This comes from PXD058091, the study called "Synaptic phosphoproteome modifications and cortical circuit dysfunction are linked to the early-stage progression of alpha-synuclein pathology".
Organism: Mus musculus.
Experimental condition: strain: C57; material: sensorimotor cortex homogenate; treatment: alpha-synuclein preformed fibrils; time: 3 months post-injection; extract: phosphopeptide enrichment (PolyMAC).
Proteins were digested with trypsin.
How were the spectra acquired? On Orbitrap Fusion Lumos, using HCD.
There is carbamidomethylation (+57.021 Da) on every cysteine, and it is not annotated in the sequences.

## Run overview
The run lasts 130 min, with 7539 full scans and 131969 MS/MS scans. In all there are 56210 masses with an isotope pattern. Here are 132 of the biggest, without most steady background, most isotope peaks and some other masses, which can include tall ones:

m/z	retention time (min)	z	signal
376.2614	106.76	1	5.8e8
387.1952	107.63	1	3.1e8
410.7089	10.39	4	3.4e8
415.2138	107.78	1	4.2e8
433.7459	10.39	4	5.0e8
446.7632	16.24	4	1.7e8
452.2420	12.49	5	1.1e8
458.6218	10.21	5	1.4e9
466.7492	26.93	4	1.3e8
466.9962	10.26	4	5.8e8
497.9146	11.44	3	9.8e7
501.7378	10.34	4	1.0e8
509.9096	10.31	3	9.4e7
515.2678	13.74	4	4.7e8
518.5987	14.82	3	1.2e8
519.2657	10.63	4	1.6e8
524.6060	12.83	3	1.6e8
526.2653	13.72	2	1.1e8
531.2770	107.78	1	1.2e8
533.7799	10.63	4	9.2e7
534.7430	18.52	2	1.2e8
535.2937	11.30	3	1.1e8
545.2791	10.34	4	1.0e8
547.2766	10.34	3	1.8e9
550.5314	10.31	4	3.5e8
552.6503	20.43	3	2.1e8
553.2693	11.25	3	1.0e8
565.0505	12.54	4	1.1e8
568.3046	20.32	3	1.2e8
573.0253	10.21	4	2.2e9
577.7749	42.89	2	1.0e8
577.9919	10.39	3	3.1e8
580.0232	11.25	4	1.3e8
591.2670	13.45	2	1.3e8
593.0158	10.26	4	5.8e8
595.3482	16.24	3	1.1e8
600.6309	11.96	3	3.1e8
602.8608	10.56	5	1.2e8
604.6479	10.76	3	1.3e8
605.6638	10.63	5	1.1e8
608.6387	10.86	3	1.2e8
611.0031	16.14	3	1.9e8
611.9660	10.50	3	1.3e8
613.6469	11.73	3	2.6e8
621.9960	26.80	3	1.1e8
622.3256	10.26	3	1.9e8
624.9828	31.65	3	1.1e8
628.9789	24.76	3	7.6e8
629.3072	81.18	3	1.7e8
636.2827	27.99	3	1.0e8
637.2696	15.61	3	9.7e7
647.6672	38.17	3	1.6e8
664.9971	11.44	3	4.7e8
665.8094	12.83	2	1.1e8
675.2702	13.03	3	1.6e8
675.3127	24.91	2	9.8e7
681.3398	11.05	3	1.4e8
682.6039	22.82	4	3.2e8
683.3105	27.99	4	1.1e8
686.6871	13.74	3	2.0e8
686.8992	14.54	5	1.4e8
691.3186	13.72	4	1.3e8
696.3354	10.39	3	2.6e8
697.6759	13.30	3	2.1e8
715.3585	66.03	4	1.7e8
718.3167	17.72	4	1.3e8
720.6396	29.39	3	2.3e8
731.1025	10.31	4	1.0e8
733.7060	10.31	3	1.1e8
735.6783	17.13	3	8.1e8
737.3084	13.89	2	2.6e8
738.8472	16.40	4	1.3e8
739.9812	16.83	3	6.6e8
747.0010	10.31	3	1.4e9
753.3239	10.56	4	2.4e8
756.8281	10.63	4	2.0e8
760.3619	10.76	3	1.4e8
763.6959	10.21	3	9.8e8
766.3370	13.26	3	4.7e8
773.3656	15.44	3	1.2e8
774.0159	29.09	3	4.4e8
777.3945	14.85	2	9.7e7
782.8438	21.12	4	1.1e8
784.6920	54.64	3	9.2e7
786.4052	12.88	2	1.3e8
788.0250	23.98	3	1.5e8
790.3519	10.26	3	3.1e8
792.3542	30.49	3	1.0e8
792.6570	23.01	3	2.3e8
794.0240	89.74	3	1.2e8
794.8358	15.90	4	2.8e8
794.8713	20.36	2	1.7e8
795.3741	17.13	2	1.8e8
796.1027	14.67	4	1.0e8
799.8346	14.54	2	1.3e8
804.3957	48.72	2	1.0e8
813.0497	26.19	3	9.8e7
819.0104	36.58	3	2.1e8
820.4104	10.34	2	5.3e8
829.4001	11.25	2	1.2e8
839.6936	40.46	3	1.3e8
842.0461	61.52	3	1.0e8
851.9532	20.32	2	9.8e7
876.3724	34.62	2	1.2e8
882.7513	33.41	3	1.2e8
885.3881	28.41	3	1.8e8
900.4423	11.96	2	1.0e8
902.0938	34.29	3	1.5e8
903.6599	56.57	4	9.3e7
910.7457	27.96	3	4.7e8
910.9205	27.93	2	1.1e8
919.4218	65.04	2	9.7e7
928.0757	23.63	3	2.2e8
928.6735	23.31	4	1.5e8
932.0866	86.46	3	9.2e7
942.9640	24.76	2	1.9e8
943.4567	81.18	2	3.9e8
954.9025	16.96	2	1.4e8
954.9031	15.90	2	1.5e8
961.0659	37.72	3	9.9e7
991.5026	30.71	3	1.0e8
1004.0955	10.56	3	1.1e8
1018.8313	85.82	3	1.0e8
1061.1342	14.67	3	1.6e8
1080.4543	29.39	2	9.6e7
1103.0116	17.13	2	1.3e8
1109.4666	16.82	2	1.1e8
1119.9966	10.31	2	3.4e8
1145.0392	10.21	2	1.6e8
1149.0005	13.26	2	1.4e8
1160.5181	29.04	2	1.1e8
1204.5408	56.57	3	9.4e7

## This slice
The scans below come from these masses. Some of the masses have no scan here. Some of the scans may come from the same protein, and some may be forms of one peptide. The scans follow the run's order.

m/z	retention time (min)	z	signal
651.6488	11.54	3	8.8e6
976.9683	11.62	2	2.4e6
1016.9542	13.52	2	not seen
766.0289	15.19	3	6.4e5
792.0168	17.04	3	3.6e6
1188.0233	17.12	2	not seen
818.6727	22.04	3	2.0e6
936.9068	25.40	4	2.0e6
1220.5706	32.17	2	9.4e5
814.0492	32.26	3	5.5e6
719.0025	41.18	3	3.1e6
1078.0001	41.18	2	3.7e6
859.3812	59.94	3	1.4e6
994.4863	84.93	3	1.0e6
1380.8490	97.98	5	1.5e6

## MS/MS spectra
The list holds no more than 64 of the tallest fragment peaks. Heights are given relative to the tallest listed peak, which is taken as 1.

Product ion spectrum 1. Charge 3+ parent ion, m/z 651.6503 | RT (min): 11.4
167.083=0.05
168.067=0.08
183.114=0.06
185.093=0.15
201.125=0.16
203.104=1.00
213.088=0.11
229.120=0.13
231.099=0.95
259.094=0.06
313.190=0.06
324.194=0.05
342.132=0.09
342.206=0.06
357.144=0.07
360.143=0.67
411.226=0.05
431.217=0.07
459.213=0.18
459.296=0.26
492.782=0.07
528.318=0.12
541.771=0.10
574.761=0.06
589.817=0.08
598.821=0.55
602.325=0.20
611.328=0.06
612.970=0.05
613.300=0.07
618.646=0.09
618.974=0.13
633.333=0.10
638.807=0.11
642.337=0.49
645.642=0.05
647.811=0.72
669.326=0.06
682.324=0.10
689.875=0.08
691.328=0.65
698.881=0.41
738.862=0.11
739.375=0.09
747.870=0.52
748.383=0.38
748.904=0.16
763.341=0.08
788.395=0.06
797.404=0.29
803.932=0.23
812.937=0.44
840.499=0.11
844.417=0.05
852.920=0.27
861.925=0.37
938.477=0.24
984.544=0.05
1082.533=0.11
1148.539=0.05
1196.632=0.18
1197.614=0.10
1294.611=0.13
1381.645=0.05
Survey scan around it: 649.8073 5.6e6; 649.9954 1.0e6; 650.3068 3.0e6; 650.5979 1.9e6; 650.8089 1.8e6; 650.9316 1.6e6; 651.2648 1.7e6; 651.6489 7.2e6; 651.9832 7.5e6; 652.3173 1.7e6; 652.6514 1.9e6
Assigned peaks: 203.104 is a2, 231.099 is b2, 647.811 is y12^2+, 360.143 is b3, 691.328 is y13^2+, 598.821 is y12-H3PO4^2+, 747.870 is y14^2+, 642.337 is y13-H3PO4^2+, 812.937 is y16-H3PO4^2+, 698.881 is y14-H3PO4^2+, 861.925 is y16^2+, 797.404 is y15^2+, 852.920 is y16-H2O^2+, 459.296 is y4, 938.477 is y8, 459.213 is b4, 1196.632 is y12-H3PO4, 201.125 is internal LS, 185.093 is internal SP, 1294.611 is y12, 229.120 is internal EV, 528.318 is y5-H3PO4, 638.807 is y12-H2O^2+, 738.862 is y14-H2O^2+, 840.499 is y8-H3PO4, 213.088 is b2-H2O, 1082.533 is y10, 682.324 is y13-H2O^2+, 541.771 is y10^2+, 342.132 is b3-H2O, 357.144 is internal SPDG, 431.217 is a4, 492.782 is y10-H3PO4^2+, 313.190 is internal PSK, 259.094 is internal EE, 342.206 is internal EVL, 788.395 is y15-H2O^2+, 183.114 is internal LS-H2O, 324.194 is internal EVL-H2O, 645.642 is prec-H2O^3+, 1381.645 is y13, 167.083 is internal SP-H2O
Best match: TEEVLSPDGSPSKS[+79.9663]PSKK
Conf.: 95%
Not ruled out: -
From: Gamma-adducin (Add3, Q9QYB5)

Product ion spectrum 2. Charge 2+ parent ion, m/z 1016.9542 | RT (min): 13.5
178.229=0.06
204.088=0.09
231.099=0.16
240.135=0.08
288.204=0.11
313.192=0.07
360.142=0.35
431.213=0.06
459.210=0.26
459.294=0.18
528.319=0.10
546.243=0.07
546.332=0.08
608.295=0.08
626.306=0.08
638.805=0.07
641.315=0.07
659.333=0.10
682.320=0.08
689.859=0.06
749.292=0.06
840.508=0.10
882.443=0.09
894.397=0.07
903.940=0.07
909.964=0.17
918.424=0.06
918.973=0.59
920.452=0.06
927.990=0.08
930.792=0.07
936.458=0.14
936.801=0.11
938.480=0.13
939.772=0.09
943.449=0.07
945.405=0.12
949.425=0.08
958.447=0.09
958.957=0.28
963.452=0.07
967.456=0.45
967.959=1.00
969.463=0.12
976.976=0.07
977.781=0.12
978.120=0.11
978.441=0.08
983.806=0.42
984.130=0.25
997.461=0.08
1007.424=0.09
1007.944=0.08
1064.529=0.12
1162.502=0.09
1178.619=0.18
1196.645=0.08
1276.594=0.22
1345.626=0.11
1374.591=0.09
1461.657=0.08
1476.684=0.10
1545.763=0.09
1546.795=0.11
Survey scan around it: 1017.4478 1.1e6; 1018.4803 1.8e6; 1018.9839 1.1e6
Relative to scan 1, this peptide measures about 79.96 Da heavier. Recurring here: scan 1's b2, b3, b4, y4 and y8. Moved by the same mass: that scan's y10 to 1162.502, y12 to 1374.591.
Assigned peaks: 967.959 is prec-H3PO4^2+, 360.142 is b3, 459.210 is b4, 1276.594 is y12-H3PO4, 459.294 is y4, 231.099 is b2, 938.480 is y8, 1064.529 is y10-H3PO4, 659.333 is b6, 840.508 is y8-H3PO4, 528.319 is y5-H3PO4, 1162.502 is y10, 1374.591 is y12, 997.461 is b10-H3PO4, 1007.944 is prec-H2O^2+, 608.295 is y5-H2O, 626.306 is y5, 682.320 is y13-H3PO4^2+, 638.805 is y12-H3PO4^2+, 313.192 is internal PSK, 641.315 is b6-H2O, 920.452 is y8-H2O
Best match: TEEVLSPDGS[+79.9663]PSKS[+79.9663]PSKK
Conf.: 75%
Not ruled out: TEEVLSPDGS[+79.9663]PS[+79.9663]KSPSKK, probability 20%
Too few site-determining ions to place the modification firmly.
From: Gamma-adducin (Add3, Q9QYB5)

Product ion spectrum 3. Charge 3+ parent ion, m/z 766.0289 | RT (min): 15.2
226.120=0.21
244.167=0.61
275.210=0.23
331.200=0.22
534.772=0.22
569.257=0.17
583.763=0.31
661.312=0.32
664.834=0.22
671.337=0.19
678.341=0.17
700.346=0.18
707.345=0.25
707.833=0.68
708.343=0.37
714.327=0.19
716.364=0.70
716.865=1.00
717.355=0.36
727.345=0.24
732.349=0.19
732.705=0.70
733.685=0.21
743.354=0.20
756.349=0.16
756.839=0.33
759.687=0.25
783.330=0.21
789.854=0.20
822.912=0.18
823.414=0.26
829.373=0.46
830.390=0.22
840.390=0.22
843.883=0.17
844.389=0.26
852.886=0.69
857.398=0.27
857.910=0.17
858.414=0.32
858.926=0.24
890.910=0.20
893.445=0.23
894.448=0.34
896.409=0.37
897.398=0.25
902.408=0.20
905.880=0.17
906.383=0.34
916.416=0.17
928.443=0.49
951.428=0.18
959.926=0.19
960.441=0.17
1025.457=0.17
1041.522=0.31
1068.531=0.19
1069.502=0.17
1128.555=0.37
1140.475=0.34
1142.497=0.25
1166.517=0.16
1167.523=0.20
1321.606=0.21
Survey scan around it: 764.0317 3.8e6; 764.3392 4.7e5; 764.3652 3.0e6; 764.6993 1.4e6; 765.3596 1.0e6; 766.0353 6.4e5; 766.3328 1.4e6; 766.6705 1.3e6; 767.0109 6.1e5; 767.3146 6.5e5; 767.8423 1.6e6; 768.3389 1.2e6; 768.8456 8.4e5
Assigned peaks: 732.705 is prec-H3PO4^3+, 928.443 is b8, 829.373 is b7, 1128.555 is b10, 1041.522 is b9, 583.763 is y11^2+, 759.687 is prec-NH3^3+, 331.200 is y3, 534.772 is y11-H3PO4^2+, 1167.523 is y11 iso1, 1068.531 is y11-H3PO4, 1166.517 is y11
Best match: SPERTEEVLSPDGSPSKS[+79.9663]PSK at M+2
Conf.: 35%
Not ruled out: SPERTEEVLSPDGS[+79.9663]PSKSPSK at M+2, probability 25%; SPERTEEVLSPDGSPS[+79.9663]KSPSK at M+2, probability 15%
Too few site-determining ions to place the modification firmly.
From: Gamma-adducin (Add3, Q9QYB5), if the peptide is right

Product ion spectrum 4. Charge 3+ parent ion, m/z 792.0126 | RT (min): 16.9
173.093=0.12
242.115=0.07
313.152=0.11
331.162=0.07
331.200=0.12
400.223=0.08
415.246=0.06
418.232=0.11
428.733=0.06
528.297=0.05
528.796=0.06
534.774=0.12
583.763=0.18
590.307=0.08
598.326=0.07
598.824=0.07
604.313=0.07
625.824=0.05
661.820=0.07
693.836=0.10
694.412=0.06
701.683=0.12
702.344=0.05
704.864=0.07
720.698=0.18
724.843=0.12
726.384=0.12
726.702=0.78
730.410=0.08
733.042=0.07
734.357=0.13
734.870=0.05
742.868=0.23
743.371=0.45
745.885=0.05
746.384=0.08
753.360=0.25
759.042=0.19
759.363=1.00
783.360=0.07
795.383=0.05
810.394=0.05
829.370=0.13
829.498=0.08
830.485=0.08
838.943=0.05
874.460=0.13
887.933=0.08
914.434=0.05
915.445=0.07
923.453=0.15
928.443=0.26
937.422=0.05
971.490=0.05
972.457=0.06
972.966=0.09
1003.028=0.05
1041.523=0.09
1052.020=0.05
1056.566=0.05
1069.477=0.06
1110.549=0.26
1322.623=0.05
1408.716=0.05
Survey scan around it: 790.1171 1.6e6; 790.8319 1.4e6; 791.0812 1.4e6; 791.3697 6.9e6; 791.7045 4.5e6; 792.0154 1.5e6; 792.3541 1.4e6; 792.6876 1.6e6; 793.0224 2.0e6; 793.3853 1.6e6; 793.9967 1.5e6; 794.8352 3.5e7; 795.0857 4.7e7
Assigned peaks: 759.363 is prec-H3PO4^3+, 1110.549 is b10-H3PO4, 928.443 is b8, 583.763 is y11^2+, 829.370 is b7, 534.774 is y11-H3PO4^2+, 331.200 is y3, 418.232 is y4, 1041.523 is b9, 400.223 is y4-H2O, 730.410 is y7, 604.313 is b11-H3PO4^2+, 661.820 is b12-H3PO4^2+, 1069.477 is y10, 428.733 is y9-H3PO4^2+, 1322.623 is b12-H3PO4, 971.490 is y10-H3PO4, 937.422 is y9-NH3
Best match: SPERTEEVLS[+79.9663]PDGS[+79.9663]PSKSPSK
Conf.: 85%
Not ruled out: -
From: Gamma-adducin (Add3, Q9QYB5)

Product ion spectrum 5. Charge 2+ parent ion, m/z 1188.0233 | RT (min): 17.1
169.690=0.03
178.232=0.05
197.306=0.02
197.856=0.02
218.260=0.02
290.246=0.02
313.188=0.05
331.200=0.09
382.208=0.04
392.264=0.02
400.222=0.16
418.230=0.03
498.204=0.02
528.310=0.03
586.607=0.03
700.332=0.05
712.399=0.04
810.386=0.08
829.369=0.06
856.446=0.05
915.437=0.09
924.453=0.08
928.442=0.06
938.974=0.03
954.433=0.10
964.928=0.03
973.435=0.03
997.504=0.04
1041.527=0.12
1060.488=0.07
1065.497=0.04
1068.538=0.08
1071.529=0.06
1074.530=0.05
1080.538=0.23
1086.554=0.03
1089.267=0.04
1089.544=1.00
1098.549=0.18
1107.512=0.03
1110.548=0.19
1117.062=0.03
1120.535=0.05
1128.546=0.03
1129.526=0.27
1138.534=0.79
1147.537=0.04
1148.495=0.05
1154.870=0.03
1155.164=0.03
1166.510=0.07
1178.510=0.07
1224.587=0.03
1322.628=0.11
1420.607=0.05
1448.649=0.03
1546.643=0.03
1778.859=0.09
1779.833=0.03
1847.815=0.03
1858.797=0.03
Assigned peaks: 1138.534 is prec-H3PO4^2+, 1110.548 is b10-H3PO4, 400.222 is y4-H3PO4, 1041.527 is b9, 1322.628 is b12-H3PO4, 954.433 is y9, 1778.859 is b17-H3PO4, 331.200 is y3, 1068.538 is y11-H3PO4, 810.386 is y7, 1178.510 is prec-H2O^2+, 1166.510 is y11, 829.369 is b7, 928.442 is b8, 1148.495 is y11-H2O, 856.446 is y9-H3PO4, 700.332 is b6, 313.188 is y3-H2O, 1420.607 is b12, 712.399 is y7-H3PO4, 1546.643 is b14-H2O, 973.435 is b18-H3PO4^2+, 528.310 is y5-H3PO4, 498.204 is y4
Best match: SPERTEEVLS[+79.9663]PDGSPSKS[+79.9663]PSK at M+1
Conf.: 98%
Not ruled out: -
From: Gamma-adducin (Add3, Q9QYB5)

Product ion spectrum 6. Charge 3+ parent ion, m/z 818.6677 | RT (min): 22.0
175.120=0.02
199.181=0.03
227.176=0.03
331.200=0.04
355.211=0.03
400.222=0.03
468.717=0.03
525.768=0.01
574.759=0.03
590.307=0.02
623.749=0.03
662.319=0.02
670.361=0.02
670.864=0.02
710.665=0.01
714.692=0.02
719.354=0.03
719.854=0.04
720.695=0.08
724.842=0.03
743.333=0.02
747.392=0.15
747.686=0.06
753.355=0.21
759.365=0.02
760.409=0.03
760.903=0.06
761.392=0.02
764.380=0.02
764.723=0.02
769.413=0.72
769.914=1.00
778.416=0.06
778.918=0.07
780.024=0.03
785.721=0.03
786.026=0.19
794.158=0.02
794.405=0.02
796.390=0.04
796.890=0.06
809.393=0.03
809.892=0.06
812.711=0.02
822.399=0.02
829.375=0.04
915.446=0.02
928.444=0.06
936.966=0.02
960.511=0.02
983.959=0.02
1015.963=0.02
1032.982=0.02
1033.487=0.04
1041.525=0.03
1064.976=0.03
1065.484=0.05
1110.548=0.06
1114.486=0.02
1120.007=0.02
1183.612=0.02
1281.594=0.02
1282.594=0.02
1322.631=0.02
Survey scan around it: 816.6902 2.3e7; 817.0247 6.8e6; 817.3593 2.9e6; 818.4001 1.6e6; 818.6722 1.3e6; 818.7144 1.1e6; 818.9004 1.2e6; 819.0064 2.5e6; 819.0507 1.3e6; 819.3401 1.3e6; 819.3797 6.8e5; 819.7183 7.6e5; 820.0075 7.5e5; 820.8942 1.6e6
Relative to scan 4, this peptide measures about 79.97 Da heavier. Recurring here: that scan's b7, b8, b9 and y3. Moved by the same mass, divided by the ion's charge: scan 4's y11^2+ to 623.749.
Assigned peaks: 1110.548 is b10-H3PO4, 928.444 is b8, 829.375 is b7, 331.200 is y3, 468.717 is y9-H3PO4^2+, 400.222 is y4-H3PO4, 1041.525 is b9, 574.759 is y11-H3PO4^2+, 623.749 is y11^2+, 1322.631 is b12-H3PO4
Best match: SPERTEEVLS[+79.9663]PDGS[+79.9663]PSKS[+79.9663]PSK
Conf.: 65%
Not ruled out: SPERTEEVLS[+79.9663]PDGSPS[+79.9663]KS[+79.9663]PSK, probability 20%; SPERTEEVLS[+79.9663]PDGS[+79.9663]PS[+79.9663]KSPSK, probability 5%
Too few site-determining ions to place the modification firmly.
From: Gamma-adducin (Add3, Q9QYB5)

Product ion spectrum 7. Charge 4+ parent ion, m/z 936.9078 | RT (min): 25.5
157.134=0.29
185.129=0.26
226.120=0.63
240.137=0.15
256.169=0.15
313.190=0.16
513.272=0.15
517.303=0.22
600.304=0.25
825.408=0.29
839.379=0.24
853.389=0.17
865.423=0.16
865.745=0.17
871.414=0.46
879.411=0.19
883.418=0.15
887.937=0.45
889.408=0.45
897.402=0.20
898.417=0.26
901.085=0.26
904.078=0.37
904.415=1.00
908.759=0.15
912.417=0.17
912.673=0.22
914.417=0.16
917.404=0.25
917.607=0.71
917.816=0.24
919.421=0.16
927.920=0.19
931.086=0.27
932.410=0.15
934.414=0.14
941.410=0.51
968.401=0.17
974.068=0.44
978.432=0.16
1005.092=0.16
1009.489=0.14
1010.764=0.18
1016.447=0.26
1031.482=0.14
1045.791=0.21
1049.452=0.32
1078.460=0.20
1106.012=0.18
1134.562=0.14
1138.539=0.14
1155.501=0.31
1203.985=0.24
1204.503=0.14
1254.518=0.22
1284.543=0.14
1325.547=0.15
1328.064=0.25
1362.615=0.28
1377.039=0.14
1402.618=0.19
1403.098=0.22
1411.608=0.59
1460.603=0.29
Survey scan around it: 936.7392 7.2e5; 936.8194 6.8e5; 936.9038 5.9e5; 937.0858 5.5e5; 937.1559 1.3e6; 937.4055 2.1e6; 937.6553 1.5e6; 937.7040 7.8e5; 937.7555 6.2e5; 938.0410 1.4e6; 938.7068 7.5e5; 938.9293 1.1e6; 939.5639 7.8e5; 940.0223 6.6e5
Assigned peaks: 1411.608 is y26-H3PO4^2+, 871.414 is y7-H2O, 889.408 is y7, 974.068 is y26^3+, 825.408 is b9, 157.134 is a2, 1460.603 is y26^2+, 185.129 is b2, 600.304 is b7, 1203.985 is y20^2+, 912.673 is prec-H3PO4^4+ iso1, 517.303 is y4, 1254.518 is y10, 912.417 is prec-H3PO4^4+, 313.190 is b4, 256.169 is b3, 1325.547 is y11, 883.418 is y15-H3PO4^2+, 932.410 is prec-H2O^4+, 513.272 is b6
Best match: LAAGAESPQPASGNSPSEDDRSKS[+79.9663]APTS[+79.9663]PCDQELK
Conf.: 35%
Not ruled out: LAAGAESPQPASGNSPSEDDRS[+79.9663]KSAPTS[+79.9663]PCDQELK, probability 25%; LAAGAESPQPASGNSPS[+79.9663]EDDRSKSAPTS[+79.9663]PCDQELK, probability 10%; LAAGAESPQPASGNS[+79.9663]PSEDDRSKSAPTS[+79.9663]PCDQELK, probability 5%
Too few site-determining ions to place the modification firmly.
From: Protein kinase C epsilon type (Prkce, P16054), if the peptide is right

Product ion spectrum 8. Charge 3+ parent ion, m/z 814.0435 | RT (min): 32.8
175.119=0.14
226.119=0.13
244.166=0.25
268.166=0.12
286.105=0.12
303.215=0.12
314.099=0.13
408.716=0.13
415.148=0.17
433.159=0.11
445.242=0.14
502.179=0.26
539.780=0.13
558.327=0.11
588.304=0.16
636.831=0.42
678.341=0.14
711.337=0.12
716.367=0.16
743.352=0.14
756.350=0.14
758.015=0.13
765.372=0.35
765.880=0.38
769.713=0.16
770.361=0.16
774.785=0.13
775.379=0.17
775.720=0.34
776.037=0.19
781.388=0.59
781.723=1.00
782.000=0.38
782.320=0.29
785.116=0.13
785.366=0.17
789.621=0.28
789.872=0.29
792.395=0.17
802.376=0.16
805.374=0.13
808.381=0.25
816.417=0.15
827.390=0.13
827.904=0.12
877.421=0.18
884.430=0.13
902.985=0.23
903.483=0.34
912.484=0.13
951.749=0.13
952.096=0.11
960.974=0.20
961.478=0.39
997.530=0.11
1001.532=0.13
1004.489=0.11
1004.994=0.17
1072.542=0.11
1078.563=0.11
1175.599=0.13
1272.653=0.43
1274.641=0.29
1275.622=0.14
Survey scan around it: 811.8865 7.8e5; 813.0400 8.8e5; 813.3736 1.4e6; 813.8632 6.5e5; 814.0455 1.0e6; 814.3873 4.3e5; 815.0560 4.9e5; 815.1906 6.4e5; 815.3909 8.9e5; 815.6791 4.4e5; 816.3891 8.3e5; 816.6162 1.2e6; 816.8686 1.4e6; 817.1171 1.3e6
Assigned peaks: 781.723 is prec-H3PO4^3+ iso1, 781.388 is prec-H3PO4^3+, 1272.653 is y11, 636.831 is y11^2+, 961.478 is y17^2+ iso1, 502.179 is b5-H2O, 808.381 is prec-NH3^3+, 960.974 is y17^2+, 1004.994 is y18^2+ iso1, 415.148 is b4-H2O, 588.304 is y10^2+, 678.341 is y12-H3PO4^2+, 175.119 is y1, 827.390 is y14^2+, 314.099 is b3-H2O, 539.780 is y9^2+, 1175.599 is y10, 268.166 is internal PAV, 433.159 is b4, 1004.489 is y18^2+
Best match: [+42.0106]-SSDTSPAVVTT[+79.9663]PPPPSMPHKER
Conf.: 85%
Not ruled out: [+42.0106]-SSDTSPAVVT[+79.9663]TPPPPSMPHKER, probability 5%
Too few site-determining ions to place the modification firmly.
From: Gamma-adducin (Add3, Q9QYB5)

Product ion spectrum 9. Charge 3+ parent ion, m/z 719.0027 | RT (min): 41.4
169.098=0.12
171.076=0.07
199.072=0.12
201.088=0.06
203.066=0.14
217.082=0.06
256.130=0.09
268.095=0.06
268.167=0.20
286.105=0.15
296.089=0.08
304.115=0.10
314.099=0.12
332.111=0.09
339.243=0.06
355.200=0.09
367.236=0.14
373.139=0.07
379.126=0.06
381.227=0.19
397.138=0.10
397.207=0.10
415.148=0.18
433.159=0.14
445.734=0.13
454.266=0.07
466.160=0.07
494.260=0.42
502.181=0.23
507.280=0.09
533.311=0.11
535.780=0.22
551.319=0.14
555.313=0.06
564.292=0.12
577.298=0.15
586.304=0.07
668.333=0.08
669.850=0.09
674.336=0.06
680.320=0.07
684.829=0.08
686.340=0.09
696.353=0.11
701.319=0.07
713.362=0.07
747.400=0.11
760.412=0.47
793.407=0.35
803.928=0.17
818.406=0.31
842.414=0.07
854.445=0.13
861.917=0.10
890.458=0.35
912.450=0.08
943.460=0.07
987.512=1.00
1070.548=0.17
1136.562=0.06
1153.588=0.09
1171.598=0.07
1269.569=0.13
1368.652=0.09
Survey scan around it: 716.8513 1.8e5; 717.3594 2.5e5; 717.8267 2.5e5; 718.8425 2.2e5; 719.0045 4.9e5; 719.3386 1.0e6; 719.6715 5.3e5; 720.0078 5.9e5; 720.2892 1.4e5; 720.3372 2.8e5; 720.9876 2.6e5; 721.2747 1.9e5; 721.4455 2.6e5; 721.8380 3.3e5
Relative to scan 8, this peptide measures about 285.12 Da lighter. Recurring here: that scan's b4. Shifted by that mass, divided by the ion's charge: that scan's y10 to 890.458 (y8 here), y10^2+ to 445.734 (y8^2+ here), y11 to 987.512 (y9 here), y11^2+ to 494.260 (y9^2+ here), y14^2+ to 684.829 (y12^2+ here).
Assigned peaks: 987.512 is y9, 494.260 is y9^2+, 890.458 is y8, 793.407 is y7, 818.406 is y15^2+, 502.181 is b5-H2O, 535.780 is y10-H3PO4^2+, 268.167 is internal PAV, 381.227 is y3, 415.148 is b4-H2O, 1070.548 is y10-H3PO4, 367.236 is internal PAVV, 203.066 is internal SD, 433.159 is b4, 1269.569 is y11, 445.734 is y8^2+, 199.072 is b2-H2O, 314.099 is b3-H2O, 169.098 is internal PA, 696.353 is y6, 861.917 is y16^2+, 304.115 is a3, 397.207 is y7^2+, 1368.652 is y12, 332.111 is b3, 256.130 is internal SPA, 686.340 is prec-H3PO4^3+, 355.200 is internal SPAV, 684.829 is y12^2+, 912.450 is y17^2+, 586.304 is y11-H3PO4^2+, 1171.598 is y11-H3PO4, 217.082 is b2
Best match: [+42.0106]-SSDTSPAVVTT[+79.9663]PPPPSMPHK
Conf.: 99%
Not ruled out: -
From: Gamma-adducin (Add3, Q9QYB5)

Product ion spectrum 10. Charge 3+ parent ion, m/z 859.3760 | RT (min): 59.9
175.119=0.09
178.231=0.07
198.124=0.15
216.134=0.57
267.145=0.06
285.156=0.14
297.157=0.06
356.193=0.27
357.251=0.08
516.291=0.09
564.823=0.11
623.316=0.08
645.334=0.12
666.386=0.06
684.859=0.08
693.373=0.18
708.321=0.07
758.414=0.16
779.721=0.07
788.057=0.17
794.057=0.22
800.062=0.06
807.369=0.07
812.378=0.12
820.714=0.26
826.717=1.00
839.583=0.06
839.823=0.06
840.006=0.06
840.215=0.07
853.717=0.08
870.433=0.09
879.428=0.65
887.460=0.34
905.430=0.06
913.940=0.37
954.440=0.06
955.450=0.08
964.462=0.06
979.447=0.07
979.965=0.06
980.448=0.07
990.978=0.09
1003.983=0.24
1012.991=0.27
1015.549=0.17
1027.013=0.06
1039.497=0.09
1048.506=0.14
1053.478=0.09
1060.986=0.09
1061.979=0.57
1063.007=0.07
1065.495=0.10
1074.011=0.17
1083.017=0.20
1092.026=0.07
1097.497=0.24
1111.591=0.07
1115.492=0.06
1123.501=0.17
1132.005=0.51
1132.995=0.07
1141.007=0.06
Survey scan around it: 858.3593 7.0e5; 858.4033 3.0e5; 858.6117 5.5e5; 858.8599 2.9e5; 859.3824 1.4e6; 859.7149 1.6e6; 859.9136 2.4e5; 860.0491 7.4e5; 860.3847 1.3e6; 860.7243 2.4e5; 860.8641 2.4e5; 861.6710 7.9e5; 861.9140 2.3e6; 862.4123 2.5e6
Assigned peaks: 826.717 is prec-H3PO4^3+, 879.428 is y14^2+, 216.134 is b2, 1061.979 is y17^2+, 1132.005 is y19-H3PO4^2+, 913.940 is y15-H3PO4^2+, 887.460 is y7, 1012.991 is y17-H3PO4^2+, 356.193 is b4-H3PO4, 1097.497 is y18^2+, 693.373 is y11^2+, 1015.549 is y8, 758.414 is y6, 198.124 is b2-H2O, 1048.506 is y18-H3PO4^2+, 285.156 is b3-H3PO4, 645.334 is y5, 564.823 is y9^2+, 516.291 is y4, 870.433 is y7-NH3, 175.119 is y1, 684.859 is y11-NH3^2+, 964.462 is y16-H3PO4^2+
Best match: SKS[+79.9663]APTS[+79.9663]PCDQELKELENNIR
Conf.: 70%
Not ruled out: S[+79.9663]KSAPTS[+79.9663]PCDQELKELENNIR, probability 20%
Too few site-determining ions to place the modification firmly.
From: Protein kinase C epsilon type (Prkce, P16054)

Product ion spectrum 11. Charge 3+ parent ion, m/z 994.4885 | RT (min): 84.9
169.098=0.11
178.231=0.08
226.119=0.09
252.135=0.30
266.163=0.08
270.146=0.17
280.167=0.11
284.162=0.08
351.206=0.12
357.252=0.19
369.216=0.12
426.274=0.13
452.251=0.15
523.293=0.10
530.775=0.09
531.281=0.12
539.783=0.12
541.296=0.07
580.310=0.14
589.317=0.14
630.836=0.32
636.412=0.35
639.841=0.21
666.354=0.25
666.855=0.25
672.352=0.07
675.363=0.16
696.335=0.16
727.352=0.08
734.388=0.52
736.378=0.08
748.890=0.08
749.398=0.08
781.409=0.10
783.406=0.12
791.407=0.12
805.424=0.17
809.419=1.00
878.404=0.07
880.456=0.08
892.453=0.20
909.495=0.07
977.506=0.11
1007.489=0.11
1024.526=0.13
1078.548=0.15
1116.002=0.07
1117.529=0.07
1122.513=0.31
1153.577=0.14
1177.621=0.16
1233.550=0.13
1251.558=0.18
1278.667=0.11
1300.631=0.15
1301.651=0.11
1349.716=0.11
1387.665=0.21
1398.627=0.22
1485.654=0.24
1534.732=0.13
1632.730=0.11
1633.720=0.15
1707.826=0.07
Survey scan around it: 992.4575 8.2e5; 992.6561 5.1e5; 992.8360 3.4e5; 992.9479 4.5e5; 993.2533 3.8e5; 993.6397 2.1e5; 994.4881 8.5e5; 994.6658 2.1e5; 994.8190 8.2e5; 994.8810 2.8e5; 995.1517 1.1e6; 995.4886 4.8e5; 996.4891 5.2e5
Assigned peaks: 809.419 is b7, 734.388 is y6, 636.412 is y6-H3PO4, 630.836 is b12-H2O^2+, 1122.513 is y10, 252.135 is internal PAT-H2O, 666.855 is b13-NH3^2+, 666.354 is b13-H2O^2+, 1485.654 is y13, 1398.627 is y12, 639.841 is b12^2+, 1387.665 is y13-H3PO4, 892.453 is y8, 357.252 is y3, 1251.558 is y11, 270.146 is internal PAT, 805.424 is y7, 696.335 is b6, 1177.621 is b11, 675.363 is b13^2+, 1078.548 is b10, 1153.577 is y11-H3PO4, 580.310 is b11-H2O^2+, 589.317 is b11^2+, 1534.732 is y14-H3PO4, 1233.550 is y11-H2O, 1024.526 is y10-H3PO4, 426.274 is y4-H3PO4, 369.216 is internal PATV, 791.407 is b7-H2O, 783.406 is b15-H2O^2+, 539.783 is b10^2+, 977.506 is b9, 169.098 is internal PA, 1349.716 is b13, 1007.489 is y9, 1632.730 is y14, 1278.667 is b12, 530.775 is b10-H2O^2+, 749.398 is b14^2+ iso1, 748.890 is b14^2+, 266.163 is b2, 1116.002 is b21-NH3^2+
Best match: HKSDVEIPATVTAFSFEDDSAPLS[+79.9663]PLK
Conf.: 99%
Not ruled out: -
From: Gamma-adducin (Add3, Q9QYB5)

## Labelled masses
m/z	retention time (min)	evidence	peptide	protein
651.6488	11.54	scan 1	TEEVLSPDGSPSKS[+79.9663]PSKK	Add3
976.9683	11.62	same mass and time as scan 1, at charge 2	TEEVLSPDGSPSKS[+79.9663]PSKK	Add3
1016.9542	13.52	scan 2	TEEVLSPDGS[+79.9663]PSKS[+79.9663]PSKK (site uncertain)	Add3
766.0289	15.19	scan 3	SPERTEEVLSPDGSPSKS[+79.9663]PSK at M+2 (only a guess)	Add3, if the peptide is right
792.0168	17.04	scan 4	SPERTEEVLS[+79.9663]PDGS[+79.9663]PSKSPSK	Add3
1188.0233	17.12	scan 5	SPERTEEVLS[+79.9663]PDGSPSKS[+79.9663]PSK at M+1	Add3
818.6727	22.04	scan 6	SPERTEEVLS[+79.9663]PDGS[+79.9663]PSKS[+79.9663]PSK (site uncertain)	Add3
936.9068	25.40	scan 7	LAAGAESPQPASGNSPSEDDRSKS[+79.9663]APTS[+79.9663]PCDQELK (only a guess)	Prkce, if the peptide is right
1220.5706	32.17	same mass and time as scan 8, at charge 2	[+42.0106]-SSDTSPAVVTT[+79.9663]PPPPSMPHKER (site uncertain)	Add3
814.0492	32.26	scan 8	[+42.0106]-SSDTSPAVVTT[+79.9663]PPPPSMPHKER (site uncertain)	Add3
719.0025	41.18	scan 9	[+42.0106]-SSDTSPAVVTT[+79.9663]PPPPSMPHK	Add3
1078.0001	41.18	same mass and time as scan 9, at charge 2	[+42.0106]-SSDTSPAVVTT[+79.9663]PPPPSMPHK	Add3
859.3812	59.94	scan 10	SKS[+79.9663]APTS[+79.9663]PCDQELKELENNIR (site uncertain)	Prkce
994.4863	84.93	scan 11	HKSDVEIPATVTAFSFEDDSAPLS[+79.9663]PLK	Add3
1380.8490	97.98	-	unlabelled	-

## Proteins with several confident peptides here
- Scans 1, 2, 4, 5, 6, 8, 9 and 11: 5 peptides of Gamma-adducin (Add3, Q9QYB5). These scans cover residues 2-23, 400-426 and 664-685 of its 706 residues. Scan 3 may belong here too.